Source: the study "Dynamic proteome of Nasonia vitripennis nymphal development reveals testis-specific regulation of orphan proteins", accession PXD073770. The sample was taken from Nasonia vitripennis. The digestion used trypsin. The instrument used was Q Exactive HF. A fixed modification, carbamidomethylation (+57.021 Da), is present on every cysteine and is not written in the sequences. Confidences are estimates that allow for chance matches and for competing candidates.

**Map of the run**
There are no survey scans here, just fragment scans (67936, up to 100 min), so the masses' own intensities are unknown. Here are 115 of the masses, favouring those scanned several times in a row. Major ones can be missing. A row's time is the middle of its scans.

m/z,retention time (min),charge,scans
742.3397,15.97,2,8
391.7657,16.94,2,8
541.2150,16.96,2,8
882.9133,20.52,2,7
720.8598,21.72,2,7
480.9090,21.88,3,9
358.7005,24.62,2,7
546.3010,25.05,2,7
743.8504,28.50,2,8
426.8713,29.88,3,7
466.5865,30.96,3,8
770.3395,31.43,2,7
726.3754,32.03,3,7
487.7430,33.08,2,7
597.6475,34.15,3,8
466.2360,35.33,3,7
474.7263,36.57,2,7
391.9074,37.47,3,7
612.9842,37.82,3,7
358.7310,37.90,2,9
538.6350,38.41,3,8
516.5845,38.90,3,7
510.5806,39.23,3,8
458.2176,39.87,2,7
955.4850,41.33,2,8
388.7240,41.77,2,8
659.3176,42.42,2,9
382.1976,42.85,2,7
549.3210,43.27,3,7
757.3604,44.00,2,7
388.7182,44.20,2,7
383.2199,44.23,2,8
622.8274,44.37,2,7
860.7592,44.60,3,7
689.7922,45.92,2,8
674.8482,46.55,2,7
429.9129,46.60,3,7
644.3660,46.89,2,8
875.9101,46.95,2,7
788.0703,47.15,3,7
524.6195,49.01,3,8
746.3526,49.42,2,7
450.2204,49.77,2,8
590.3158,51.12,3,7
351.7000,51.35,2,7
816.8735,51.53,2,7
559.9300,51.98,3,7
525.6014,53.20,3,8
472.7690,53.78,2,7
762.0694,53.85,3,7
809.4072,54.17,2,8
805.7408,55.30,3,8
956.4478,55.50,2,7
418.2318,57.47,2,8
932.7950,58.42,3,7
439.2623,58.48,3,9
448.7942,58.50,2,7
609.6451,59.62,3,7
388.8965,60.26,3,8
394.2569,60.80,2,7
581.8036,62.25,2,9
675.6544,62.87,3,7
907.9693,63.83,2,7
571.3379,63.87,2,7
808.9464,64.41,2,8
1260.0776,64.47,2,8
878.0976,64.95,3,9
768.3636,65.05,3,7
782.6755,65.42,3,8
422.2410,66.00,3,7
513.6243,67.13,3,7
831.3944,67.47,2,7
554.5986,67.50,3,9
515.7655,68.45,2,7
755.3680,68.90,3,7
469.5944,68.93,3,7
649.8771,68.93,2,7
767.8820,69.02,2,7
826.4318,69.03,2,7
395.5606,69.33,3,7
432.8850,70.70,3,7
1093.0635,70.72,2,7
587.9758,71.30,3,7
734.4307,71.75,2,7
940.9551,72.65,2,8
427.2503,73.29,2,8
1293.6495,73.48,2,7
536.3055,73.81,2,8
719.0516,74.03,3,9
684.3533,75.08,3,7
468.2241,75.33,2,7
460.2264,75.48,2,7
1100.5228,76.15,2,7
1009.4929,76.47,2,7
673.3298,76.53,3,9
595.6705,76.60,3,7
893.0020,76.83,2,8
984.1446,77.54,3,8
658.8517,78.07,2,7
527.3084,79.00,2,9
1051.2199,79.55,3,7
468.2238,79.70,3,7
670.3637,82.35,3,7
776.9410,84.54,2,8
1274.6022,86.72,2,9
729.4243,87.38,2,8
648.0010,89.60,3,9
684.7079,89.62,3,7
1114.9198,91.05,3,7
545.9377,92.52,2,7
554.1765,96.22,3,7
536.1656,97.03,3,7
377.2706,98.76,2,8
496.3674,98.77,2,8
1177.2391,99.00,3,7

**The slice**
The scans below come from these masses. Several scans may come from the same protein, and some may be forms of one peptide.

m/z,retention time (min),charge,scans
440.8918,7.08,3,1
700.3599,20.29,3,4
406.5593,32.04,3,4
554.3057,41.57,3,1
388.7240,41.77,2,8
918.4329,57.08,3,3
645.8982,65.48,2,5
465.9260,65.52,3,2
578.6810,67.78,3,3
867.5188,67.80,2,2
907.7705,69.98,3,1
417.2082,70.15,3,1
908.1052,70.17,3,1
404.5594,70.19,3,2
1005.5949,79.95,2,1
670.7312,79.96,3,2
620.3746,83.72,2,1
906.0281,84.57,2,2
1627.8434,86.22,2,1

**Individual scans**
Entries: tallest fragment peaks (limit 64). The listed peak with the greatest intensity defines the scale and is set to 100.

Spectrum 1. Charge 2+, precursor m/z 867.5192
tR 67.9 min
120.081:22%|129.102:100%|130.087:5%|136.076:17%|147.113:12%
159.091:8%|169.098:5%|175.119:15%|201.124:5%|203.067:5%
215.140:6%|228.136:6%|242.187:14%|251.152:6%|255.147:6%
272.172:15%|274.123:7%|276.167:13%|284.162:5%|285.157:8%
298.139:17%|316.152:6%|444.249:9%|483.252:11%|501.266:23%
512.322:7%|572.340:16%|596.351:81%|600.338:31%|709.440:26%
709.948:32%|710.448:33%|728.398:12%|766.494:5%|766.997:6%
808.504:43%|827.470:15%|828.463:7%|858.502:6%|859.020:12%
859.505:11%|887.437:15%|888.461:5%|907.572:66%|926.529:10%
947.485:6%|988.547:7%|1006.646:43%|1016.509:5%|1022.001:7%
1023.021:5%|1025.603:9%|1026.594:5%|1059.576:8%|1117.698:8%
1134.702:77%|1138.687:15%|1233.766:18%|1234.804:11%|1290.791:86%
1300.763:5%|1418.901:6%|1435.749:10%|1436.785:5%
Call: DSLKGVQVVVIPAGVPR
Reliability: 0.99
Alternatives: nothing close
Protein: Malate dehydrogenase (A0A7M7Q803)
Peak identities:
120.081:22% ?|129.102:100% ?|130.087:5% ?|136.076:17% ?|147.113:12% ?
159.091:8% ?|169.098:5% int. PA|175.119:15% y1|201.124:5% int. SL|203.067:5% b2
215.140:6% ?|228.136:6% int. VQ|242.187:14% int. LK|251.152:6% ?|255.147:6% y2-NH3
272.172:15% y2|274.123:7% ?|276.167:13% ?|284.162:5% ?|285.157:8% int. GVQ
298.139:17% b3-H2O|316.152:6% b3|444.249:9% b4|483.252:11% b5-H2O|501.266:23% b5
512.322:7% ?|572.340:16% a6|596.351:81% y6|600.338:31% b6|709.440:26% y7
709.948:32% y14++|710.448:33% y14++ isotope|728.398:12% b7|766.494:5% y15++|766.997:6% y15++ isotope
808.504:43% y8|827.470:15% b8|828.463:7% ?|858.502:6% parent-H2O++|859.020:12% parent-NH3++
859.505:11% ?|887.437:15% ?|888.461:5% ?|907.572:66% y9|926.529:10% b9
947.485:6% ?|988.547:7% ?|1006.646:43% y10|1016.509:5% ?|1022.001:7% ?
1023.021:5% ?|1025.603:9% b10|1026.594:5% ?|1059.576:8% ?|1117.698:8% ?
1134.702:77% y11|1138.687:15% b11|1233.766:18% y12|1234.804:11% ?|1290.791:86% y13
1300.763:5% ?|1418.901:6% y14|1435.749:10% ?|1436.785:5% ?

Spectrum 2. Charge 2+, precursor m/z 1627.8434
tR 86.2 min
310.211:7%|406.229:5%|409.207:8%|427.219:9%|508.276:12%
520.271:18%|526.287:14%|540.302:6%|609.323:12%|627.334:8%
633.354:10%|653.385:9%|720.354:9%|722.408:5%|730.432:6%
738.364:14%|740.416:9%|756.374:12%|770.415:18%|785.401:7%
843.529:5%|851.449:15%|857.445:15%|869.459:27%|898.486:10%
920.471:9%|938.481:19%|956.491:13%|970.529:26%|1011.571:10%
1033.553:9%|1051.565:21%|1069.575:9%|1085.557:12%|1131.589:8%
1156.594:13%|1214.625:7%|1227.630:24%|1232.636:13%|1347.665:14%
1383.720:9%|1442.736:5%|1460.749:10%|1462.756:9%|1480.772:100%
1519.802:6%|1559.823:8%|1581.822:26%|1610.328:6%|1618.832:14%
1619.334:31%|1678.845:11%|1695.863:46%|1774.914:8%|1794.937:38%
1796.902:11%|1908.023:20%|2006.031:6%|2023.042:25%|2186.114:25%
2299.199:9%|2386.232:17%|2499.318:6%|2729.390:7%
Call: ESPLVTELSLYDIVNTPGVAADLSHINTASK
Reliability: 0.99
Alternatives: nothing close
Protein: Malate dehydrogenase (A0A7M7Q803)
Peak identities:
310.211:7% int. PLV|406.229:5% y4|409.207:8% b4-H2O|427.219:9% b4|508.276:12% b5-H2O
520.271:18% y5|526.287:14% b5|540.302:6% int. PLVTE|609.323:12% b6-H2O|627.334:8% b6
633.354:10% y6|653.385:9% int. PLVTEL|720.354:9% ?|722.408:5% ?|730.432:6% ?
738.364:14% b7-H2O|740.416:9% ?|756.374:12% b7|770.415:18% y7|785.401:7% ?
843.529:5% ?|851.449:15% b8-H2O|857.445:15% y8|869.459:27% b8|898.486:10% ?
920.471:9% ?|938.481:19% b9-H2O|956.491:13% b9|970.529:26% y9|1011.571:10% ?
1033.553:9% ?|1051.565:21% b10-H2O|1069.575:9% b10|1085.557:12% y10|1131.589:8% ?
1156.594:13% y11|1214.625:7% b11-H2O|1227.630:24% y12|1232.636:13% b11|1347.665:14% b12
1383.720:9% y14|1442.736:5% b13-H2O|1460.749:10% b13|1462.756:9% y15-H2O|1480.772:100% y15
1519.802:6% y29++|1559.823:8% b14|1581.822:26% y16|1610.328:6% ?|1618.832:14% parent-H2O++
1619.334:31% parent-NH3++|1678.845:11% y17-NH3|1695.863:46% y17|1774.914:8% b16|1794.937:38% y18
1796.902:11% ?|1908.023:20% y19|2006.031:6% y20-NH3|2023.042:25% y20|2186.114:25% y21
2299.199:9% y22|2386.232:17% y23|2499.318:6% y24|2729.390:7% y26

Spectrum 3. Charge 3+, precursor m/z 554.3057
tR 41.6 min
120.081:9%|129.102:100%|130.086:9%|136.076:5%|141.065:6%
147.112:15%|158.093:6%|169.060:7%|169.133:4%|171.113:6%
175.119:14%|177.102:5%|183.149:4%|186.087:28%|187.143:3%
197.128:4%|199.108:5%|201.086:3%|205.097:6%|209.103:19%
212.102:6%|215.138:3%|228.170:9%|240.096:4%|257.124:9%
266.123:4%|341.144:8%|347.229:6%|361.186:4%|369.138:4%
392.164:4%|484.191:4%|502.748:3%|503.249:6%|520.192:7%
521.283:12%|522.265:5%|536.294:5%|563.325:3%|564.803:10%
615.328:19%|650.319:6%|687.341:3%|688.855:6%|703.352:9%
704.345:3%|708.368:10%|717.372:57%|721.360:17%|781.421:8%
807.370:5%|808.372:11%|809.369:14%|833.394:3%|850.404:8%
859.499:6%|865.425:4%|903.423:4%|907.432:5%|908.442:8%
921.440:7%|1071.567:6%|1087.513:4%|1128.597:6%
Call: VKGFTGPDQLRDSLK
Reliability: 0.99
Alternatives: nothing close
Protein: Malate dehydrogenase (A0A7M7Q803)
Peak identities:
120.081:9% imm. F|129.102:100% y1-H2O|130.086:9% y1-NH3|136.076:5% ?|141.065:6% ?
147.112:15% y1|158.093:6% ?|169.060:7% ?|169.133:4% ?|171.113:6% ?
175.119:14% ?|177.102:5% ?|183.149:4% ?|186.087:28% ?|187.143:3% ?
197.128:4% ?|199.108:5% ?|201.086:3% ?|205.097:6% ?|209.103:19% ?
212.102:6% ?|215.138:3% ?|228.170:9% b2|240.096:4% ?|257.124:9% ?
266.123:4% ?|341.144:8% int. PDQ|347.229:6% y3|361.186:4% ?|369.138:4% ?
392.164:4% ?|484.191:4% ?|502.748:3% ?|503.249:6% ?|520.192:7% ?
521.283:12% y14+++|522.265:5% ?|536.294:5% y9++|563.325:3% ?|564.803:10% y10++
615.328:19% y11++|650.319:6% ?|687.341:3% ?|688.855:6% y12++|703.352:9% ?
704.345:3% ?|708.368:10% y13-H2O++|717.372:57% y13++|721.360:17% ?|781.421:8% y14++
807.370:5% ?|808.372:11% ?|809.369:14% ?|833.394:3% ?|850.404:8% ?
859.499:6% y7|865.425:4% ?|903.423:4% ?|907.432:5% ?|908.442:8% ?
921.440:7% ?|1071.567:6% y9|1087.513:4% ?|1128.597:6% y10

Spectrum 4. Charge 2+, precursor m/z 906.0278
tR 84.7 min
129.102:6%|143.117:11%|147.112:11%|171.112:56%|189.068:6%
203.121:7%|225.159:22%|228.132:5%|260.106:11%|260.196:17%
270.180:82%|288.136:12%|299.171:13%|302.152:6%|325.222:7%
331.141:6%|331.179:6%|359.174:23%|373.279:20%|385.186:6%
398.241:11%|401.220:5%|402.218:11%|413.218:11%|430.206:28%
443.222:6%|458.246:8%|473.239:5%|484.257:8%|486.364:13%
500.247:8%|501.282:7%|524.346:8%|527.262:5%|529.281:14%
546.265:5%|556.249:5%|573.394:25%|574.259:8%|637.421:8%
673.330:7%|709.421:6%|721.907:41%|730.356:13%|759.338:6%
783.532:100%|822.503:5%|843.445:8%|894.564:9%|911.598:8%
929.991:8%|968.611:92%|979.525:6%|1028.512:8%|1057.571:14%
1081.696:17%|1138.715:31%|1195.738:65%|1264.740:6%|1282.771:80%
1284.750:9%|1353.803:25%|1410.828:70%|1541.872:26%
Call: VAVMGASGGIGQPLSLLLK
Reliability: 0.99
Alternatives: nothing close
Protein: Malate dehydrogenase (A0A7M7Q803)
Peak identities:
129.102:6% y1-H2O|143.117:11% a2|147.112:11% y1|171.112:56% b2|189.068:6% int. MG
203.121:7% ?|225.159:22% ?|228.132:5% int. GGI|260.106:11% int. MGA|260.196:17% y2
270.180:82% b3|288.136:12% int. VMG|299.171:13% int. IGQ|302.152:6% int. AVM|325.222:7% ?
331.141:6% ?|331.179:6% ?|359.174:23% int. AVMG|373.279:20% y3|385.186:6% ?
398.241:11% ?|401.220:5% b4|402.218:11% ?|413.218:11% ?|430.206:28% ?
443.222:6% ?|458.246:8% b5|473.239:5% ?|484.257:8% ?|486.364:13% y4
500.247:8% ?|501.282:7% a6|524.346:8% int. PLSLL|527.262:5% ?|529.281:14% b6
546.265:5% ?|556.249:5% ?|573.394:25% y5|574.259:8% ?|637.421:8% ?
673.330:7% b8|709.421:6% ?|721.907:41% ?|730.356:13% b9|759.338:6% ?
783.532:100% y7|822.503:5% ?|843.445:8% b10|894.564:9% y8-NH3|911.598:8% y8
929.991:8% ?|968.611:92% y9|979.525:6% ?|1028.512:8% b12|1057.571:14% ?
1081.696:17% y10|1138.715:31% y11|1195.738:65% y12|1264.740:6% ?|1282.771:80% y13
1284.750:9% ?|1353.803:25% y14|1410.828:70% y15|1541.872:26% y16

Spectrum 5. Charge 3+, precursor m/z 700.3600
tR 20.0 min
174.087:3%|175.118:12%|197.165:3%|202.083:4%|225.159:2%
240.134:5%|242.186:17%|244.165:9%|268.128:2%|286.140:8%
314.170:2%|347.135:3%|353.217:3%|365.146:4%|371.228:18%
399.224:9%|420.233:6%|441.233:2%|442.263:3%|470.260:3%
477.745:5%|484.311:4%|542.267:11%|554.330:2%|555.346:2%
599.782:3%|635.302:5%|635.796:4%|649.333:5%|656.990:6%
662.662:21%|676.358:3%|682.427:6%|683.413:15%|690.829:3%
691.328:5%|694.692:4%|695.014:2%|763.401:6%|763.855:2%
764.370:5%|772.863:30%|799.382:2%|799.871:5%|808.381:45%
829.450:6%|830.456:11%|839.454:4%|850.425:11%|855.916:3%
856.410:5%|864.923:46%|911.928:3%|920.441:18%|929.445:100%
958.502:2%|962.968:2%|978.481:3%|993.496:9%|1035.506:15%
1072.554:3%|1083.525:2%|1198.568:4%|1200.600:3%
Call: unassigned

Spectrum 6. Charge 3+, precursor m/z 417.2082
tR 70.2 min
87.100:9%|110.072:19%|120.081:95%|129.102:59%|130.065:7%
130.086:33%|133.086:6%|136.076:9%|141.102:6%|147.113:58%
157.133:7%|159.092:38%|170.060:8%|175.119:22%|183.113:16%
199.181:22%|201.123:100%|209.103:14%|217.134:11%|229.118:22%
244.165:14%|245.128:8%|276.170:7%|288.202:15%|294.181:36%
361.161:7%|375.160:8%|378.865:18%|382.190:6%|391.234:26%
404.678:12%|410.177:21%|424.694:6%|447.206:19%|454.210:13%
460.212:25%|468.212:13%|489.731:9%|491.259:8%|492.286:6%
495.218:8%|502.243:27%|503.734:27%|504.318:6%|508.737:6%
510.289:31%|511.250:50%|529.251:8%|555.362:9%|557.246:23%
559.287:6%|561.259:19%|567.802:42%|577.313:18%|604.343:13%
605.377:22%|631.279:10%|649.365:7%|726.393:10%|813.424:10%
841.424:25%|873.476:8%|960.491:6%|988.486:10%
Call: DLAQAVAEVAPK with a calcium ion in place of two protons (+37.947 Da) (unlocalised)
Reliability: 0.25
Alternatives: nothing close
Protein: Malate dehydrogenase (A0A7M7Q803), if the peptide is right
Peak identities:
87.100:9% ?|110.072:19% ?|120.081:95% ?|129.102:59% y1-H2O|130.065:7% ?
130.086:33% y1-NH3|133.086:6% ?|136.076:9% ?|141.102:6% ?|147.113:58% y1
157.133:7% ?|159.092:38% ?|170.060:8% ?|175.119:22% ?|183.113:16% ?
199.181:22% ?|201.123:100% a2|209.103:14% ?|217.134:11% ?|229.118:22% b2
244.165:14% y2|245.128:8% ?|276.170:7% ?|288.202:15% ?|294.181:36% ?
361.161:7% ?|375.160:8% ?|378.865:18% y11+++|382.190:6% ?|391.234:26% ?
404.678:12% ?|410.177:21% ?|424.694:6% ?|447.206:19% ?|454.210:13% ?
460.212:25% ?|468.212:13% ?|489.731:9% ?|491.259:8% ?|492.286:6% ?
495.218:8% ?|502.243:27% y10-H2O++|503.734:27% ?|504.318:6% ?|508.737:6% ?
510.289:31% ?|511.250:50% y10++|529.251:8% ?|555.362:9% ?|557.246:23% ?
559.287:6% y11-NH3++|561.259:19% ?|567.802:42% y11++|577.313:18% ?|604.343:13% ?
605.377:22% ?|631.279:10% ?|649.365:7% ?|726.393:10% ?|813.424:10% ?
841.424:25% ?|873.476:8% ?|960.491:6% ?|988.486:10% ?

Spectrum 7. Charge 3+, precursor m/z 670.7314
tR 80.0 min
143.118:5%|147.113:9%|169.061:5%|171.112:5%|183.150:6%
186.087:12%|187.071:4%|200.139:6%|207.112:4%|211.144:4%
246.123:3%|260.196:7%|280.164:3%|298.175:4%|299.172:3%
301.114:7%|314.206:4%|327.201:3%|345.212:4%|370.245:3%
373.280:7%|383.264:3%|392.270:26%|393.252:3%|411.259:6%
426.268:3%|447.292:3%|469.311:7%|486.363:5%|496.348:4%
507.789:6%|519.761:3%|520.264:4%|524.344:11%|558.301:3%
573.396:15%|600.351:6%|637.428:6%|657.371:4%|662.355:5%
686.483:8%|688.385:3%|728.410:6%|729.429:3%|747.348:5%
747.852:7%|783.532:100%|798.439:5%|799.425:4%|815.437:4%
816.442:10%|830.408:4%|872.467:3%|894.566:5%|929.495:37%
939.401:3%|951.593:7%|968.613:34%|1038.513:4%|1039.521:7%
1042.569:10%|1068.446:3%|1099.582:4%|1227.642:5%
Against scan 4, the neutral mass is about 199.13 Da heavier. Shared peaks include scan 4's y1, y2, y3, y4, y5, y7 and y9. Shifted by that mass: scan 4's b2 to 370.245 (b4 here), b3 to 469.311 (b5 here), b4 to 600.351 (b6 here), b5 to 657.371 (b7 here), b6 to 728.410 (b8 here).
Call: AKVAVMGASGGIGQPLSLLLK
Reliability: 0.99
Alternatives: nothing close
Protein: Malate dehydrogenase (A0A7M7Q803)
Peak identities:
143.118:5% int. VA-CO|147.113:9% y1|169.061:5% ?|171.112:5% int. VA|183.150:6% int. PL-CO
186.087:12% int. GQ|187.071:4% ?|200.139:6% b2|207.112:4% ?|211.144:4% int. PL
246.123:3% ?|260.196:7% y2|280.164:3% int. PLS-H2O|298.175:4% int. PLS|299.172:3% int. IGQ
301.114:7% ?|314.206:4% int. LSL|327.201:3% ?|345.212:4% ?|370.245:3% b4
373.280:7% y3|383.264:3% y7-H2O++|392.270:26% y7++|393.252:3% ?|411.259:6% int. PLSL
426.268:3% ?|447.292:3% y8-H2O++|469.311:7% b5|486.363:5% y4|496.348:4% ?
507.789:6% ?|519.761:3% ?|520.264:4% ?|524.344:11% int. PLSLL|558.301:3% ?
573.396:15% y5|600.351:6% b6|637.428:6% int. PLSLLL|657.371:4% b7|662.355:5% ?
686.483:8% y6|688.385:3% ?|728.410:6% b8|729.429:3% ?|747.348:5% ?
747.852:7% ?|783.532:100% y7|798.439:5% ?|799.425:4% ?|815.437:4% b9
816.442:10% ?|830.408:4% ?|872.467:3% b10|894.566:5% y8-NH3|929.495:37% b11
939.401:3% ?|951.593:7% y9-NH3|968.613:34% y9|1038.513:4% ?|1039.521:7% ?
1042.569:10% b12|1068.446:3% ?|1099.582:4% b13|1227.642:5% b14

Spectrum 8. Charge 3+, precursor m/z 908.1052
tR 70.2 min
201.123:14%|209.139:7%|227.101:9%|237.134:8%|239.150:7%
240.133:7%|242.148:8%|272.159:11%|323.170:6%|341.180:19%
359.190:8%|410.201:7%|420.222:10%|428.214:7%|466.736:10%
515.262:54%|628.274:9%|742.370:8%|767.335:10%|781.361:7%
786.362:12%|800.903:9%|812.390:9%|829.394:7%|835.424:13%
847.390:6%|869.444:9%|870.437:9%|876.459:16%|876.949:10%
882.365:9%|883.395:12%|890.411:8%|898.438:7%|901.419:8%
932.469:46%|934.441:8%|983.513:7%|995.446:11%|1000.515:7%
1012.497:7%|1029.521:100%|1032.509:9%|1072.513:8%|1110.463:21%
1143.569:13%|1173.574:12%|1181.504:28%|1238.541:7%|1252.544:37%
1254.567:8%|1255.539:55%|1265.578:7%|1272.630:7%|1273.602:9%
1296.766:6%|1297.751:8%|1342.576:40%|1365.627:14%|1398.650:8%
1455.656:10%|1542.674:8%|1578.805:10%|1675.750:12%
Call: QKYPELQIDGENYNPPGANMMLAK with an M+1 precursor
Reliability: 0.25
Alternatives: QKYPELQIDGEN(+0.98)YNPPGANMMLAK (0.20); QKYPELQ(+0.98)IDGENYNPPGANMMLAK (0.10)
Protein: SelT-like protein (100122940, A0A7M7GGE9), if the peptide is right
Peak identities (top candidate):
201.123:14% y2-NH3|209.139:7% ?|227.101:9% ?|237.134:8% ?|239.150:7% b2-H2O
240.133:7% b2-NH3|242.148:8% ?|272.159:11% ?|323.170:6% int. PPGA|341.180:19% ?
359.190:8% ?|410.201:7% ?|420.222:10% b3|428.214:7% ?|466.736:10% y9++
515.262:54% y10++|628.274:9% ?|742.370:8% b6-NH3|767.335:10% ?|781.361:7% b13-NH3++
786.362:12% ?|800.903:9% ?|812.390:9% ?|829.394:7% ?|835.424:13% y8
847.390:6% ?|869.444:9% b7-H2O|870.437:9% b7-NH3|876.459:16% ?|876.949:10% ?
882.365:9% ?|883.395:12% ?|890.411:8% ?|898.438:7% ?|901.419:8% ?
932.469:46% y9|934.441:8% ?|983.513:7% b8-NH3|995.446:11% ?|1000.515:7% ?
1012.497:7% y10-NH3|1029.521:100% y10|1032.509:9% ?|1072.513:8% ?|1110.463:21% ?
1143.569:13% y11|1173.574:12% ?|1181.504:28% ?|1238.541:7% ?|1252.544:37% ?
1254.567:8% ?|1255.539:55% ?|1265.578:7% ?|1272.630:7% ?|1273.602:9% ?
1296.766:6% ?|1297.751:8% ?|1342.576:40% ?|1365.627:14% ?|1398.650:8% b12-NH3
1455.656:10% ?|1542.674:8% ?|1578.805:10% ?|1675.750:12% b14-NH3

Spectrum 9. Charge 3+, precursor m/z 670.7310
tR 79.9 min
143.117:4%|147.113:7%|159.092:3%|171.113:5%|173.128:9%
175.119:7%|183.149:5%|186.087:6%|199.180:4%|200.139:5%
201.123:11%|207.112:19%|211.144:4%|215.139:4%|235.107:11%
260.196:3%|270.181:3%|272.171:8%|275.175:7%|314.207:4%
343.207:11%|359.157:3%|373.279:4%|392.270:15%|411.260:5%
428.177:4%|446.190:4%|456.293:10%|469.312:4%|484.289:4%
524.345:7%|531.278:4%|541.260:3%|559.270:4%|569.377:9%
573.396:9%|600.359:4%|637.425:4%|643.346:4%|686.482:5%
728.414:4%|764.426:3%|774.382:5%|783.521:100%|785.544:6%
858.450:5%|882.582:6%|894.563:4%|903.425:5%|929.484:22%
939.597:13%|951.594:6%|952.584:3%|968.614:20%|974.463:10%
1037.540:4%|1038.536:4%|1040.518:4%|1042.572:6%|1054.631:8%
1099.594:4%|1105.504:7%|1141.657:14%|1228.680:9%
The same precursor as scan 7 and at about the same time. Recurring here: scan 7's b13, y1, y2, y3, y5, y6, y7++ and y9.
Call: AKVAVMGASGGIGQPLSLLLK
Reliability: 0.99
Alternatives: nothing close
Protein: Malate dehydrogenase (A0A7M7Q803)
Peak identities:
143.117:4% int. VA-CO|147.113:7% y1|159.092:3% ?|171.113:5% int. VA|173.128:9% int. LS-CO
175.119:7% ?|183.149:5% int. PL-CO|186.087:6% int. GQ|199.180:4% ?|200.139:5% b2
201.123:11% int. LS|207.112:19% ?|211.144:4% int. PL|215.139:4% ?|235.107:11% ?
260.196:3% y2|270.181:3% int. VAV|272.171:8% ?|275.175:7% ?|314.207:4% int. LSL
343.207:11% ?|359.157:3% ?|373.279:4% y3|392.270:15% y7++|411.260:5% int. PLSL
428.177:4% ?|446.190:4% ?|456.293:10% y8++|469.312:4% b5|484.289:4% ?
524.345:7% int. PLSLL|531.278:4% ?|541.260:3% ?|559.270:4% ?|569.377:9% ?
573.396:9% y5|600.359:4% b6|637.425:4% int. PLSLLL|643.346:4% ?|686.482:5% y6
728.414:4% b8|764.426:3% ?|774.382:5% ?|783.521:100% ?|785.544:6% ?
858.450:5% ?|882.582:6% ?|894.563:4% y8-NH3|903.425:5% ?|929.484:22% b11
939.597:13% ?|951.594:6% y9-NH3|952.584:3% ?|968.614:20% y9|974.463:10% ?
1037.540:4% ?|1038.536:4% ?|1040.518:4% ?|1042.572:6% b12|1054.631:8% ?
1099.594:4% b13|1105.504:7% ?|1141.657:14% ?|1228.680:9% ?

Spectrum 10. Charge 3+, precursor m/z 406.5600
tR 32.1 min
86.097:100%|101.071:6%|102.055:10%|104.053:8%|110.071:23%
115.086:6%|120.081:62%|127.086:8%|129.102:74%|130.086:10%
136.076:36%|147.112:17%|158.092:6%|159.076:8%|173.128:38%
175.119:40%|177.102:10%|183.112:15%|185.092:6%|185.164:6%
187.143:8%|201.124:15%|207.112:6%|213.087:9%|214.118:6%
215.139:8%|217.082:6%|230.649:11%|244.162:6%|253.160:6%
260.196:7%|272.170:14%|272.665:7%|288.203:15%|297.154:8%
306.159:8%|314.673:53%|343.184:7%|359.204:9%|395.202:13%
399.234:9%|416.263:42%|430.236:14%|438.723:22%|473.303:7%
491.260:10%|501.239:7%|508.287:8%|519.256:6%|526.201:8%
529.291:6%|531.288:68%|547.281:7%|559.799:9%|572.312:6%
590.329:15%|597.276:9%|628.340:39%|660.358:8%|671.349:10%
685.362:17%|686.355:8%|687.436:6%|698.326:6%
Against scan 3, the neutral mass is about 443.24 Da lighter. Moved by the same mass, divided by the ion's charge: that scan's y7 to 416.263 (y3 here), y9 to 628.340 (y5 here), y9++ to 314.673 (y5++ here), y10 to 685.362 (y6 here), y10++ to 343.184 (y6++ here).
Call: VKGFTGPDQLR
Reliability: 0.99
Alternatives: nothing close
Protein: Malate dehydrogenase (A0A7M7Q803)
Peak identities:
86.097:100% imm. L/I|101.071:6% imm. Q|102.055:10% ?|104.053:8% ?|110.071:23% ?
115.086:6% ?|120.081:62% imm. F|127.086:8% ?|129.102:74% ?|130.086:10% ?
136.076:36% ?|147.112:17% ?|158.092:6% y1-NH3|159.076:8% int. TG|173.128:38% ?
175.119:40% y1|177.102:10% ?|183.112:15% ?|185.092:6% int. PD-CO|185.164:6% ?
187.143:8% ?|201.124:15% ?|207.112:6% ?|213.087:9% int. PD|214.118:6% ?
215.139:8% ?|217.082:6% ?|230.649:11% ?|244.162:6% ?|253.160:6% ?
260.196:7% ?|272.170:14% ?|272.665:7% ?|288.203:15% y2|297.154:8% ?
306.159:8% y5-NH3++|314.673:53% y5++|343.184:7% y6++|359.204:9% ?|395.202:13% ?
399.234:9% y3-NH3|416.263:42% y3|430.236:14% ?|438.723:22% ?|473.303:7% ?
491.260:10% ?|501.239:7% ?|508.287:8% ?|519.256:6% ?|526.201:8% ?
529.291:6% ?|531.288:68% y4|547.281:7% ?|559.799:9% y10++|572.312:6% b6-H2O
590.329:15% b6|597.276:9% ?|628.340:39% y5|660.358:8% ?|671.349:10% ?
685.362:17% y6|686.355:8% ?|687.436:6% ?|698.326:6% ?

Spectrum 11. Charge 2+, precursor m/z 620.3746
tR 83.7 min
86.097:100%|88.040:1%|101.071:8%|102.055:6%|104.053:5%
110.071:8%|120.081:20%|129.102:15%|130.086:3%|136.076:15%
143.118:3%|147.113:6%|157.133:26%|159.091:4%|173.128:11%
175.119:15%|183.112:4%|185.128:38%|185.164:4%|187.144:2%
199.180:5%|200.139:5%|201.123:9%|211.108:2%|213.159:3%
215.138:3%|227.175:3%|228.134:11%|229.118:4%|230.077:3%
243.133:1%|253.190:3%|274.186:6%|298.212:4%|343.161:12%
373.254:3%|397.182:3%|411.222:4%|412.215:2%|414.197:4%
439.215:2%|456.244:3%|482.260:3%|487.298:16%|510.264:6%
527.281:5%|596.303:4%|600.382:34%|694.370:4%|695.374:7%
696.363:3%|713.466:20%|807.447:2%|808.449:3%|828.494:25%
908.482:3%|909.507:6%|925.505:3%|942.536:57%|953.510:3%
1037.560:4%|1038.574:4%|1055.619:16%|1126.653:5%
Call: LAINDILNVVR
Reliability: 0.99
Alternatives: nothing close
Protein: Ero1-like protein (A0A7M7G6K9)
Peak identities:
86.097:100% imm. L/I|88.040:1% imm. D|101.071:8% ?|102.055:6% ?|104.053:5% ?
110.071:8% ?|120.081:20% ?|129.102:15% ?|130.086:3% ?|136.076:15% ?
143.118:3% ?|147.113:6% ?|157.133:26% a2|159.091:4% ?|173.128:11% ?
175.119:15% y1|183.112:4% ?|185.128:38% b2|185.164:4% ?|187.144:2% ?
199.180:5% int. IL-CO|200.139:5% int. IN-CO|201.123:9% int. DI-CO|211.108:2% ?|213.159:3% ?
215.138:3% ?|227.175:3% int. IL|228.134:11% int. IN|229.118:4% int. DI|230.077:3% int. ND
243.133:1% ?|253.190:3% ?|274.186:6% y2|298.212:4% b3|343.161:12% int. IND
373.254:3% y3|397.182:3% ?|411.222:4% ?|412.215:2% ?|414.197:4% int. AIND
439.215:2% ?|456.244:3% int. INDI|482.260:3% ?|487.298:16% y4|510.264:6% ?
527.281:5% b5|596.303:4% ?|600.382:34% y5|694.370:4% ?|695.374:7% ?
696.363:3% ?|713.466:20% y6|807.447:2% ?|808.449:3% ?|828.494:25% y7
908.482:3% ?|909.507:6% ?|925.505:3% y8-NH3|942.536:57% y8|953.510:3% ?
1037.560:4% ?|1038.574:4% ?|1055.619:16% y9|1126.653:5% y10

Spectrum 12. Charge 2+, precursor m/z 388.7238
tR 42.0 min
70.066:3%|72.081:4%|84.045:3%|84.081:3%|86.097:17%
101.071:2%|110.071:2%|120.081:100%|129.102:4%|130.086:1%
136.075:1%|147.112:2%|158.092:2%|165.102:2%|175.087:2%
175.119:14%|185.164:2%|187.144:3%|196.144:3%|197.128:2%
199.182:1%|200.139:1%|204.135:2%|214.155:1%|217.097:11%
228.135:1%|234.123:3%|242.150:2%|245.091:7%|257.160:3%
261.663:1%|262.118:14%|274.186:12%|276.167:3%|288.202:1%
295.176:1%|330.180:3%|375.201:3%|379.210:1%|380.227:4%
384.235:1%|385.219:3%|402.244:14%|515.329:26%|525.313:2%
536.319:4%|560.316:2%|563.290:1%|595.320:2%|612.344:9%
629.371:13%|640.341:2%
Call: not identified

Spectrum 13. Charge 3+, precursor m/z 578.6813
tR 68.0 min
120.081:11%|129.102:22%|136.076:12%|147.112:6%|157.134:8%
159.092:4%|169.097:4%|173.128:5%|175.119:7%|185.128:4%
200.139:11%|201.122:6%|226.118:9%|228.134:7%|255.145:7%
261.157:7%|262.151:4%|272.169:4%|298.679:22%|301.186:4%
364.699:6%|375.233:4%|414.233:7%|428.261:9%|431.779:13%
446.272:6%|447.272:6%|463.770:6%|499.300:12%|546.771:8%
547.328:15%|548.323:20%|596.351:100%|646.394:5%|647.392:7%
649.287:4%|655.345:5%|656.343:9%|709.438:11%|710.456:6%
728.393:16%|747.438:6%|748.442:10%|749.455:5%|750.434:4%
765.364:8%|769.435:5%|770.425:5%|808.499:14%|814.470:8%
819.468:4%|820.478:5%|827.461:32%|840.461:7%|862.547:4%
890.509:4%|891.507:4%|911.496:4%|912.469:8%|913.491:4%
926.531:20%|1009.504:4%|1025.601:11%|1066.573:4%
Same neutral mass as scan 1, in a different charge state and at about the same time. Shared peaks include scan 1's b8, b9, b10, y1, y2, y6, y7 and y8.
Call: DSLKGVQVVVIPAGVPR
Reliability: 0.99
Alternatives: nothing close
Protein: Malate dehydrogenase (A0A7M7Q803)
Peak identities:
120.081:11% ?|129.102:22% ?|136.076:12% ?|147.112:6% ?|157.134:8% ?
159.092:4% ?|169.097:4% int. PA|173.128:5% int. SL-CO|175.119:7% y1|185.128:4% ?
200.139:11% int. VQ-CO|201.122:6% int. SL|226.118:9% int. PAG|228.134:7% int. VQ|255.145:7% y2-NH3
261.157:7% ?|262.151:4% ?|272.169:4% y2|298.679:22% y6++|301.186:4% ?
364.699:6% b7++|375.233:4% ?|414.233:7% b8++|428.261:9% y4|431.779:13% ?
446.272:6% ?|447.272:6% ?|463.770:6% b9++|499.300:12% y5|546.771:8% ?
547.328:15% ?|548.323:20% ?|596.351:100% y6|646.394:5% ?|647.392:7% ?
649.287:4% ?|655.345:5% ?|656.343:9% ?|709.438:11% y7|710.456:6% ?
728.393:16% b7|747.438:6% ?|748.442:10% ?|749.455:5% ?|750.434:4% ?
765.364:8% ?|769.435:5% ?|770.425:5% ?|808.499:14% y8|814.470:8% ?
819.468:4% ?|820.478:5% ?|827.461:32% b8|840.461:7% ?|862.547:4% ?
890.509:4% ?|891.507:4% ?|911.496:4% ?|912.469:8% ?|913.491:4% ?
926.531:20% b9|1009.504:4% ?|1025.601:11% b10|1066.573:4% ?

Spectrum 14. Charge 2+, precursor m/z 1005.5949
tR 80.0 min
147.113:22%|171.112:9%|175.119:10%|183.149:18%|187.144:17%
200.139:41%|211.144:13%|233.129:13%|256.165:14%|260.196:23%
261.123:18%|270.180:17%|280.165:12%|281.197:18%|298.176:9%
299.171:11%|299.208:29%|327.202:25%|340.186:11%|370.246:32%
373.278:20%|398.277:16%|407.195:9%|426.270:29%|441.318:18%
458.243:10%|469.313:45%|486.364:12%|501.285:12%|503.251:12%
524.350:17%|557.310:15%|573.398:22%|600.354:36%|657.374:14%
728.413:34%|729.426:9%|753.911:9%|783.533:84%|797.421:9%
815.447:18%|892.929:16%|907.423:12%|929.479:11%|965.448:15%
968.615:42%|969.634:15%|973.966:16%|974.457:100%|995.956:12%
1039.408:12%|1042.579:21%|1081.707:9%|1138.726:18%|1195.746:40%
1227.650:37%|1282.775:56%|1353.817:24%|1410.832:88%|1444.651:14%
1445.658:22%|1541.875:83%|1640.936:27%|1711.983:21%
The same neutral mass as scan 7, at another charge and at about the same time. Shared peaks include scan 7's b14, y1, y2, y3, y4, y5, y7 and y9.
Call: AKVAVMGASGGIGQPLSLLLK
Reliability: 0.99
Alternatives: nothing close
Protein: Malate dehydrogenase (A0A7M7Q803)
Peak identities:
147.113:22% y1|171.112:9% int. VA|175.119:10% ?|183.149:18% int. PL-CO|187.144:17% ?
200.139:41% b2|211.144:13% int. PL|233.129:13% ?|256.165:14% ?|260.196:23% y2
261.123:18% ?|270.180:17% int. VAV|280.165:12% int. PLS-H2O|281.197:18% b3-H2O|298.176:9% int. PLS
299.171:11% int. IGQ|299.208:29% b3|327.202:25% ?|340.186:11% ?|370.246:32% b4
373.278:20% y3|398.277:16% int. KVAV|407.195:9% ?|426.270:29% ?|441.318:18% a5
458.243:10% ?|469.313:45% b5|486.364:12% y4|501.285:12% ?|503.251:12% ?
524.350:17% ?|557.310:15% ?|573.398:22% y5|600.354:36% b6|657.374:14% b7
728.413:34% b8|729.426:9% ?|753.911:9% b17-H2O++|783.533:84% y7|797.421:9% ?
815.447:18% b9|892.929:16% ?|907.423:12% ?|929.479:11% b11|965.448:15% ?
968.615:42% y9|969.634:15% ?|973.966:16% ?|974.457:100% ?|995.956:12% ?
1039.408:12% ?|1042.579:21% b12|1081.707:9% y10|1138.726:18% y11|1195.746:40% y12
1227.650:37% b14|1282.775:56% y13|1353.817:24% y14|1410.832:88% y15|1444.651:14% ?
1445.658:22% ?|1541.875:83% y16|1640.936:27% y17|1711.983:21% y18

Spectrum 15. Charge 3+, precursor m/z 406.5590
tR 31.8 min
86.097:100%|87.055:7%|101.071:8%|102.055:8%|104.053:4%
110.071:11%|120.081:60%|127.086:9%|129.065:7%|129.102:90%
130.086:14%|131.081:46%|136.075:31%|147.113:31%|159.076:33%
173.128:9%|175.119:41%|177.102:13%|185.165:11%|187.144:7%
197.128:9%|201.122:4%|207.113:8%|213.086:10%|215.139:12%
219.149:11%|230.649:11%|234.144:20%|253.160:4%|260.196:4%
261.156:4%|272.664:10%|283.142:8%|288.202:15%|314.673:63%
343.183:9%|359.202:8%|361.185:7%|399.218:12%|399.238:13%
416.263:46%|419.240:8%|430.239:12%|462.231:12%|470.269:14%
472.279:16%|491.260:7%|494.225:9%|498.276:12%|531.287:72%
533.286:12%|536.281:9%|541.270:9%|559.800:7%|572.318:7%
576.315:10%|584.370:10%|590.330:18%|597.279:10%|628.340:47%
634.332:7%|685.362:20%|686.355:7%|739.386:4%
Same precursor as scan 10 and at about the same time. Recurring here: scan 10's y2, y3, y4, y5, y5++, y6, y6++ and y10++.
Call: VKGFTGPDQLR
Reliability: 0.99
Alternatives: nothing close
Protein: Malate dehydrogenase (A0A7M7Q803)
Peak identities:
86.097:100% imm. L/I|87.055:7% ?|101.071:8% imm. Q|102.055:8% ?|104.053:4% ?
110.071:11% ?|120.081:60% imm. F|127.086:9% ?|129.065:7% ?|129.102:90% ?
130.086:14% ?|131.081:46% int. TG-CO|136.075:31% ?|147.113:31% ?|159.076:33% int. TG
173.128:9% ?|175.119:41% y1|177.102:13% ?|185.165:11% ?|187.144:7% ?
197.128:9% ?|201.122:4% ?|207.113:8% ?|213.086:10% int. PD|215.139:12% ?
219.149:11% ?|230.649:11% ?|234.144:20% ?|253.160:4% ?|260.196:4% ?
261.156:4% ?|272.664:10% ?|283.142:8% ?|288.202:15% y2|314.673:63% y5++
343.183:9% y6++|359.202:8% ?|361.185:7% ?|399.218:12% ?|399.238:13% y3-NH3
416.263:46% y3|419.240:8% ?|430.239:12% ?|462.231:12% ?|470.269:14% ?
472.279:16% ?|491.260:7% ?|494.225:9% ?|498.276:12% ?|531.287:72% y4
533.286:12% ?|536.281:9% ?|541.270:9% ?|559.800:7% y10++|572.318:7% b6-H2O
576.315:10% ?|584.370:10% ?|590.330:18% b6|597.279:10% ?|628.340:47% y5
634.332:7% ?|685.362:20% y6|686.355:7% ?|739.386:4% ?

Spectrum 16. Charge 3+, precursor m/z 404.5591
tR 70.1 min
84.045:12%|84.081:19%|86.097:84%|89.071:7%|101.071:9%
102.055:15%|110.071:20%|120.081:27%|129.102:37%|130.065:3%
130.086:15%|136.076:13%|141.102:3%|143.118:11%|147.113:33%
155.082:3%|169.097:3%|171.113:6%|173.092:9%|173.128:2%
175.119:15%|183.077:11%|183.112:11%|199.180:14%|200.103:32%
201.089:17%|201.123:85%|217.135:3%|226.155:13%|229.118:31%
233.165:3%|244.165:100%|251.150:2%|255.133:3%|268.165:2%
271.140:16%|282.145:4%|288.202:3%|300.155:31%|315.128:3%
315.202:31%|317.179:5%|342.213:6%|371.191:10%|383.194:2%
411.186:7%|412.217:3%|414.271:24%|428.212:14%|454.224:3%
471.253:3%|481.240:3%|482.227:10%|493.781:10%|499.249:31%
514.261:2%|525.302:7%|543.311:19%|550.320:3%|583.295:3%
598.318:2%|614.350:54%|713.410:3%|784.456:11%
Call: DLAQAVAEVAPK
Reliability: 0.99
Alternatives: nothing close
Protein: Malate dehydrogenase (A0A7M7Q803)
Peak identities:
84.045:12% imm. E-H2O|84.081:19% imm. K-NH3|86.097:84% imm. L/I|89.071:7% ?|101.071:9% imm. Q
102.055:15% imm. E|110.071:20% ?|120.081:27% ?|129.102:37% y1-H2O|130.065:3% ?
130.086:15% y1-NH3|136.076:13% ?|141.102:3% int. AP-CO|143.118:11% int. AV-CO|147.113:33% y1
155.082:3% ?|169.097:3% int. AP|171.113:6% int. AV|173.092:9% int. AE-CO|173.128:2% ?
175.119:15% ?|183.077:11% int. AE-H2O|183.112:11% ?|199.180:14% ?|200.103:32% int. AQ
201.089:17% int. AE|201.123:85% a2|217.135:3% ?|226.155:13% y2-H2O|229.118:31% b2
233.165:3% ?|244.165:100% y2|251.150:2% ?|255.133:3% ?|268.165:2% int. VAP
271.140:16% int. AQA|282.145:4% b3-H2O|288.202:3% ?|300.155:31% b3|315.128:3% ?
315.202:31% y3|317.179:5% ?|342.213:6% ?|371.191:10% int. AVAE|383.194:2% ?
411.186:7% b4-NH3|412.217:3% ?|414.271:24% y4|428.212:14% b4|454.224:3% ?
471.253:3% a5|481.240:3% b5-H2O|482.227:10% b5-NH3|493.781:10% ?|499.249:31% b5
514.261:2% ?|525.302:7% y5-H2O|543.311:19% y5|550.320:3% ?|583.295:3% ?
598.318:2% b6|614.350:54% y6|713.410:3% ?|784.456:11% y8

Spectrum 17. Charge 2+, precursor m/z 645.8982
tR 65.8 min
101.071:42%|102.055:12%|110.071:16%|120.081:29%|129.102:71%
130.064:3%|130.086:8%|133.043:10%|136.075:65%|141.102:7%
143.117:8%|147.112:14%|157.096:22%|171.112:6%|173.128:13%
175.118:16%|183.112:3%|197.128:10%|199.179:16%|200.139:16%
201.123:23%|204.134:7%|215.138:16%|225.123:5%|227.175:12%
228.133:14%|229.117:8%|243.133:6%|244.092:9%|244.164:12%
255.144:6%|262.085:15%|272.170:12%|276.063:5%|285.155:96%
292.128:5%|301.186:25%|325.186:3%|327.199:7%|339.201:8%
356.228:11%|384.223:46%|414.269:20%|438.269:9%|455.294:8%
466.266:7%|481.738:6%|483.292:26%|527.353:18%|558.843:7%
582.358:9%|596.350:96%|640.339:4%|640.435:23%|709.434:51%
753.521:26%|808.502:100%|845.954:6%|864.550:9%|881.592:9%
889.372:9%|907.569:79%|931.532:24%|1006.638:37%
Relative to scan 13, the neutral mass is about 443.24 Da lighter. Shared peaks include scan 13's y1, y2, y6, y7 and y8. Moved by the same mass: that scan's b7 to 285.155 (b3 here), b8 to 384.223 (b4 here), b9 to 483.292 (b5 here), b10 to 582.358 (b6 here).
Call: GVQVVVIPAGVPR
Reliability: 0.99
Alternatives: nothing close
Protein: Malate dehydrogenase (A0A7M7Q803)
Peak identities:
101.071:42% imm. Q|102.055:12% ?|110.071:16% ?|120.081:29% ?|129.102:71% a2
130.064:3% ?|130.086:8% ?|133.043:10% ?|136.075:65% ?|141.102:7% ?
143.117:8% ?|147.112:14% ?|157.096:22% b2|171.112:6% ?|173.128:13% ?
175.118:16% y1|183.112:3% ?|197.128:10% int. VP|199.179:16% ?|200.139:16% int. VQ-CO
201.123:23% ?|204.134:7% ?|215.138:16% ?|225.123:5% ?|227.175:12% ?
228.133:14% int. VQ|229.117:8% ?|243.133:6% ?|244.092:9% ?|244.164:12% ?
255.144:6% y2-NH3|262.085:15% ?|272.170:12% y2|276.063:5% ?|285.155:96% b3
292.128:5% ?|301.186:25% ?|325.186:3% int. PAGV|327.199:7% int. VQV|339.201:8% int. IPAG
356.228:11% a4|384.223:46% b4|414.269:20% ?|438.269:9% ?|455.294:8% a5
466.266:7% b5-NH3|481.738:6% ?|483.292:26% b5|527.353:18% ?|558.843:7% ?
582.358:9% b6|596.350:96% y6|640.339:4% ?|640.435:23% ?|709.434:51% y7
753.521:26% ?|808.502:100% y8|845.954:6% ?|864.550:9% ?|881.592:9% ?
889.372:9% ?|907.569:79% y9|931.532:24% ?|1006.638:37% y10

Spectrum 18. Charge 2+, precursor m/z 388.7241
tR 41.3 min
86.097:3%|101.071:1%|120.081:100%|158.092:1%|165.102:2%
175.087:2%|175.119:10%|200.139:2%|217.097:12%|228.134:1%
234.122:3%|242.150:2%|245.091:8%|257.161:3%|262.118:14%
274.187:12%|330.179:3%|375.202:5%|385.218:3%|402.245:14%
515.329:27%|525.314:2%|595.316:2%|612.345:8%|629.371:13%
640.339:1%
Call: none found

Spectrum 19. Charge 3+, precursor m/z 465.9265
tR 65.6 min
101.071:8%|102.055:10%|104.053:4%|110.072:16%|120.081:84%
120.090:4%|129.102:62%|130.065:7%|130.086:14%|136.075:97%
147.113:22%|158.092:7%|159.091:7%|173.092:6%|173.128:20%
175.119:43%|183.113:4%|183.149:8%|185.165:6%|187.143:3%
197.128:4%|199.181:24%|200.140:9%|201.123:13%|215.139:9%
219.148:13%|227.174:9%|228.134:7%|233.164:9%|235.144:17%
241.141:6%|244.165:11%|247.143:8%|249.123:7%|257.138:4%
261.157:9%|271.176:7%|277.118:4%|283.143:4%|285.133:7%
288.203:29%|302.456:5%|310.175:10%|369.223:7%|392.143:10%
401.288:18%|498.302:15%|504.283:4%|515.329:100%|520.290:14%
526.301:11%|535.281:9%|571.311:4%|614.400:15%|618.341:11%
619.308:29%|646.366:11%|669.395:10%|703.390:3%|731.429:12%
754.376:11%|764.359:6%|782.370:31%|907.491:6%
Call: KVFEDYVNILR
Reliability: 0.99
Alternatives: nothing close
Protein: SelT-like protein (100122940, A0A7M7GGE9)
Peak identities:
101.071:8% ?|102.055:10% imm. E|104.053:4% ?|110.072:16% ?|120.081:84% imm. F
120.090:4% ?|129.102:62% ?|130.065:7% ?|130.086:14% ?|136.075:97% imm. Y
147.113:22% ?|158.092:7% y1-NH3|159.091:7% ?|173.092:6% ?|173.128:20% ?
175.119:43% y1|183.113:4% ?|183.149:8% ?|185.165:6% ?|187.143:3% ?
197.128:4% ?|199.181:24% int. IL-CO|200.140:9% int. NI-CO|201.123:13% ?|215.139:9% ?
219.148:13% int. VF-CO|227.174:9% int. IL|228.134:7% int. NI|233.164:9% ?|235.144:17% ?
241.141:6% ?|244.165:11% ?|247.143:8% int. VF|249.123:7% int. FE-CO|257.138:4% ?
261.157:9% ?|271.176:7% y2-NH3|277.118:4% int. FE|283.143:4% ?|285.133:7% ?
288.203:29% y2|302.456:5% ?|310.175:10% ?|369.223:7% ?|392.143:10% int. FED
401.288:18% y3|498.302:15% y4-NH3|504.283:4% b4|515.329:100% y4|520.290:14% ?
526.301:11% ?|535.281:9% ?|571.311:4% ?|614.400:15% y5|618.341:11% ?
619.308:29% b5|646.366:11% ?|669.395:10% ?|703.390:3% ?|731.429:12% ?
754.376:11% a6|764.359:6% b6-H2O|782.370:31% b6|907.491:6% ?

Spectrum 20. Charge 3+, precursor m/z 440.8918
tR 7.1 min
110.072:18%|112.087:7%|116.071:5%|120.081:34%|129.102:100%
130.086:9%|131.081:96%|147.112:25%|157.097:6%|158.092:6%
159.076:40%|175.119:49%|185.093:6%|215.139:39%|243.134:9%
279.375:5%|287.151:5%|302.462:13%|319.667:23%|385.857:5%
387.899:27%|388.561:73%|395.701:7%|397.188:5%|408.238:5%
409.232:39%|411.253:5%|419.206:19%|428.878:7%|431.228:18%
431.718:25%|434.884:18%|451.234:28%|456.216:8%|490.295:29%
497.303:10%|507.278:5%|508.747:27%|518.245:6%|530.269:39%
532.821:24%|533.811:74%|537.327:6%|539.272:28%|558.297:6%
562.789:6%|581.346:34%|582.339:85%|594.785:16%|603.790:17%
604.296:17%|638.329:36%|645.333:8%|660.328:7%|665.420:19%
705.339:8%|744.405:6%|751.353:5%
Call: no reliable match

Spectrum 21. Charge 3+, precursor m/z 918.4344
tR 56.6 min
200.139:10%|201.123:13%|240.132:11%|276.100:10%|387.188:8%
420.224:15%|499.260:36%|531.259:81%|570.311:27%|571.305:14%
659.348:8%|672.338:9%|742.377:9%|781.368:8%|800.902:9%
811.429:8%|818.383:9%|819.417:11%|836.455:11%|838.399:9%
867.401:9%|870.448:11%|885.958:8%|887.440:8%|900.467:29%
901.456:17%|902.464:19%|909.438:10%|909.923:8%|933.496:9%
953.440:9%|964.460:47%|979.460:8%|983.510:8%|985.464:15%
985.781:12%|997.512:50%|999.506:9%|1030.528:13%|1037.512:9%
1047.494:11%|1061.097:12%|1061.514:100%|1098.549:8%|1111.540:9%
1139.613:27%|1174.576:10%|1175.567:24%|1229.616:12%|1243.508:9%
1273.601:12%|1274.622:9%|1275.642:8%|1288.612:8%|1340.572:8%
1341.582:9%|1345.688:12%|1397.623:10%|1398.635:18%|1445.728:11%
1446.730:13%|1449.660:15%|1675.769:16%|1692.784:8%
Call: QKYPELQIDGENYNPPGANM(+15.99)M(+15.99)LAK
Reliability: 0.60
Alternatives: nothing close
Protein: SelT-like protein (100122940, A0A7M7GGE9), if the peptide is right
Peak identities:
200.139:10% y2-H2O|201.123:13% y2-NH3|240.132:11% b2-NH3|276.100:10% ?|387.188:8% ?
420.224:15% b3|499.260:36% y10-CH4SO++|531.259:81% y10++|570.311:27% ?|571.305:14% ?
659.348:8% ?|672.338:9% ?|742.377:9% b6-NH3|781.368:8% b13-NH3++|800.902:9% ?
811.429:8% ?|818.383:9% ?|819.417:11% ?|836.455:11% ?|838.399:9% ?
867.401:9% y8|870.448:11% ?|885.958:8% ?|887.440:8% ?|900.467:29% y9-CH4SO
901.456:17% ?|902.464:19% ?|909.438:10% ?|909.923:8% ?|933.496:9% ?
953.440:9% ?|964.460:47% y9|979.460:8% ?|983.510:8% b8-NH3|985.464:15% ?
985.781:12% ?|997.512:50% y10-CH4SO|999.506:9% ?|1030.528:13% ?|1037.512:9% ?
1047.494:11% ?|1061.097:12% ?|1061.514:100% y10|1098.549:8% b9-NH3|1111.540:9% ?
1139.613:27% ?|1174.576:10% ?|1175.567:24% ?|1229.616:12% ?|1243.508:9% ?
1273.601:12% ?|1274.622:9% y12-CH4SO|1275.642:8% ?|1288.612:8% ?|1340.572:8% ?
1341.582:9% ?|1345.688:12% ?|1397.623:10% ?|1398.635:18% ?|1445.728:11% ?
1446.730:13% ?|1449.660:15% ?|1675.769:16% b14-NH3|1692.784:8% b14

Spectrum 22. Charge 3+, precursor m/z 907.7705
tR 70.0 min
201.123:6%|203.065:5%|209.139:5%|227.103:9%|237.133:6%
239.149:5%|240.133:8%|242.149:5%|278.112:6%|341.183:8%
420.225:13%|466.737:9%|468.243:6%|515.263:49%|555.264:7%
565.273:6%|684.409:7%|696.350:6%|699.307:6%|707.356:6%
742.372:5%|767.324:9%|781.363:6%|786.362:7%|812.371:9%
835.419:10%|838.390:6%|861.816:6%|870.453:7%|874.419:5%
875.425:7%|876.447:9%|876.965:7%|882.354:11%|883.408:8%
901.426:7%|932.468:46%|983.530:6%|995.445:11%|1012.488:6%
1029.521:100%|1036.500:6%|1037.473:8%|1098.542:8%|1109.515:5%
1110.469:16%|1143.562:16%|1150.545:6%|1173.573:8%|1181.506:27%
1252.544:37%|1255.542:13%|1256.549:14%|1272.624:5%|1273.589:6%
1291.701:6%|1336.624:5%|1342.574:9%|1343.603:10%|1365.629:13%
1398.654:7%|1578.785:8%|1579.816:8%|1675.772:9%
Call: QKYPELQIDGENYNPPGANMMLAK
Reliability: 0.90
Alternatives: nothing close
Protein: SelT-like protein (100122940, A0A7M7GGE9)
Peak identities:
201.123:6% y2-NH3|203.065:5% ?|209.139:5% ?|227.103:9% int. PE|237.133:6% ?
239.149:5% b2-H2O|240.133:8% b2-NH3|242.149:5% int. LQ|278.112:6% int. NY|341.183:8% ?
420.225:13% b3|466.737:9% y9++|468.243:6% int. PELQ|515.263:49% y10++|555.264:7% ?
565.273:6% ?|684.409:7% ?|696.350:6% ?|699.307:6% ?|707.356:6% y6
742.372:5% b6-NH3|767.324:9% ?|781.363:6% b13-NH3++|786.362:7% ?|812.371:9% ?
835.419:10% y8|838.390:6% b14-NH3++|861.816:6% ?|870.453:7% ?|874.419:5% ?
875.425:7% ?|876.447:9% ?|876.965:7% ?|882.354:11% ?|883.408:8% ?
901.426:7% ?|932.468:46% y9|983.530:6% ?|995.445:11% ?|1012.488:6% y10-NH3
1029.521:100% y10|1036.500:6% ?|1037.473:8% ?|1098.542:8% b9-NH3|1109.515:5% ?
1110.469:16% ?|1143.562:16% y11|1150.545:6% ?|1173.573:8% ?|1181.506:27% ?
1252.544:37% ?|1255.542:13% ?|1256.549:14% ?|1272.624:5% ?|1273.589:6% ?
1291.701:6% ?|1336.624:5% ?|1342.574:9% ?|1343.603:10% ?|1365.629:13% ?
1398.654:7% b12-NH3|1578.785:8% ?|1579.816:8% ?|1675.772:9% b14-NH3
Probable second peptide in the scan: YGTQLAADIDSDFGGER (2+, m/z 907.91): 565.273 [y5]; 882.354 [y8]; 995.445 [y9]; 1110.469 [y10]; 1181.506 [y11]; 1252.544 [y12]; 1365.629 [y13]

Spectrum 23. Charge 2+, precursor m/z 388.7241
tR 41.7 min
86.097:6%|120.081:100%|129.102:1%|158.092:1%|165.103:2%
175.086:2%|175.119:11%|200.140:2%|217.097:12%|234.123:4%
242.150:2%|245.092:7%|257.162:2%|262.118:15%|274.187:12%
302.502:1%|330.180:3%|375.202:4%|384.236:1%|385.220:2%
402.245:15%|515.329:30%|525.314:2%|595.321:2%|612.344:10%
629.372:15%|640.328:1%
Call: unknown

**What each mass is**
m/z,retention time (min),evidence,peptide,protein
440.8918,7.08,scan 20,unknown,-
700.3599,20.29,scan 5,unknown,-
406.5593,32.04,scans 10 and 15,VKGFTGPDQLR,Malate dehydrogenase (A0A7M7Q803)
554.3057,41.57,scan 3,VKGFTGPDQLRDSLK,Malate dehydrogenase (A0A7M7Q803)
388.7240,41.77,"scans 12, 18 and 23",unknown,-
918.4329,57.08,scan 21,QKYPELQIDGENYNPPGANM(+15.99)M(+15.99)LAK (uncertain),"SelT-like protein (A0A7M7GGE9), if the peptide is right"
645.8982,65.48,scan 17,GVQVVVIPAGVPR,Malate dehydrogenase (A0A7M7Q803)
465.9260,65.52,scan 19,KVFEDYVNILR,SelT-like protein (A0A7M7GGE9)
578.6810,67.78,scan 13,DSLKGVQVVVIPAGVPR,Malate dehydrogenase (A0A7M7Q803)
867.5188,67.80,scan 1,DSLKGVQVVVIPAGVPR,Malate dehydrogenase (A0A7M7Q803)
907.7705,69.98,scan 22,QKYPELQIDGENYNPPGANMMLAK,SelT-like protein (A0A7M7GGE9)
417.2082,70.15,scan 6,"DLAQAVAEVAPK plus a calcium ion in place of two protons (+37.947 Da), site not determined (only a guess)","Malate dehydrogenase (A0A7M7Q803), if the peptide is right"
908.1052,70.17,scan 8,QKYPELQIDGENYNPPGANMMLAK with an M+1 precursor (only a guess),"SelT-like protein (A0A7M7GGE9), if the peptide is right"
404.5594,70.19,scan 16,DLAQAVAEVAPK,Malate dehydrogenase (A0A7M7Q803)
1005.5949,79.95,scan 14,AKVAVMGASGGIGQPLSLLLK,Malate dehydrogenase (A0A7M7Q803)
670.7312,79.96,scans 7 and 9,AKVAVMGASGGIGQPLSLLLK,Malate dehydrogenase (A0A7M7Q803)
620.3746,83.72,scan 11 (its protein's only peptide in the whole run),LAINDILNVVR,Ero1-like protein (A0A7M7G6K9) (rests on one peptide)
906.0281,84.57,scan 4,VAVMGASGGIGQPLSLLLK,Malate dehydrogenase (A0A7M7Q803)
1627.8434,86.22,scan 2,ESPLVTELSLYDIVNTPGVAADLSHINTASK,Malate dehydrogenase (A0A7M7Q803)

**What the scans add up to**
- Scans 1, 2, 3, 4, 7, 9, 10, 13, 14, 15, 16 and 17: 8 peptides of Malate dehydrogenase (A0A7M7Q803). These scans cover residues 28-107 and 126-137 of its 341 residues. Scan 6 may belong here too.
- Scans 19 and 22: 2 peptides of SelT-like protein (100122940, A0A7M7GGE9). These scans cover residues 53-87 of its 197 residues. Scans 8 and 21 may belong here too.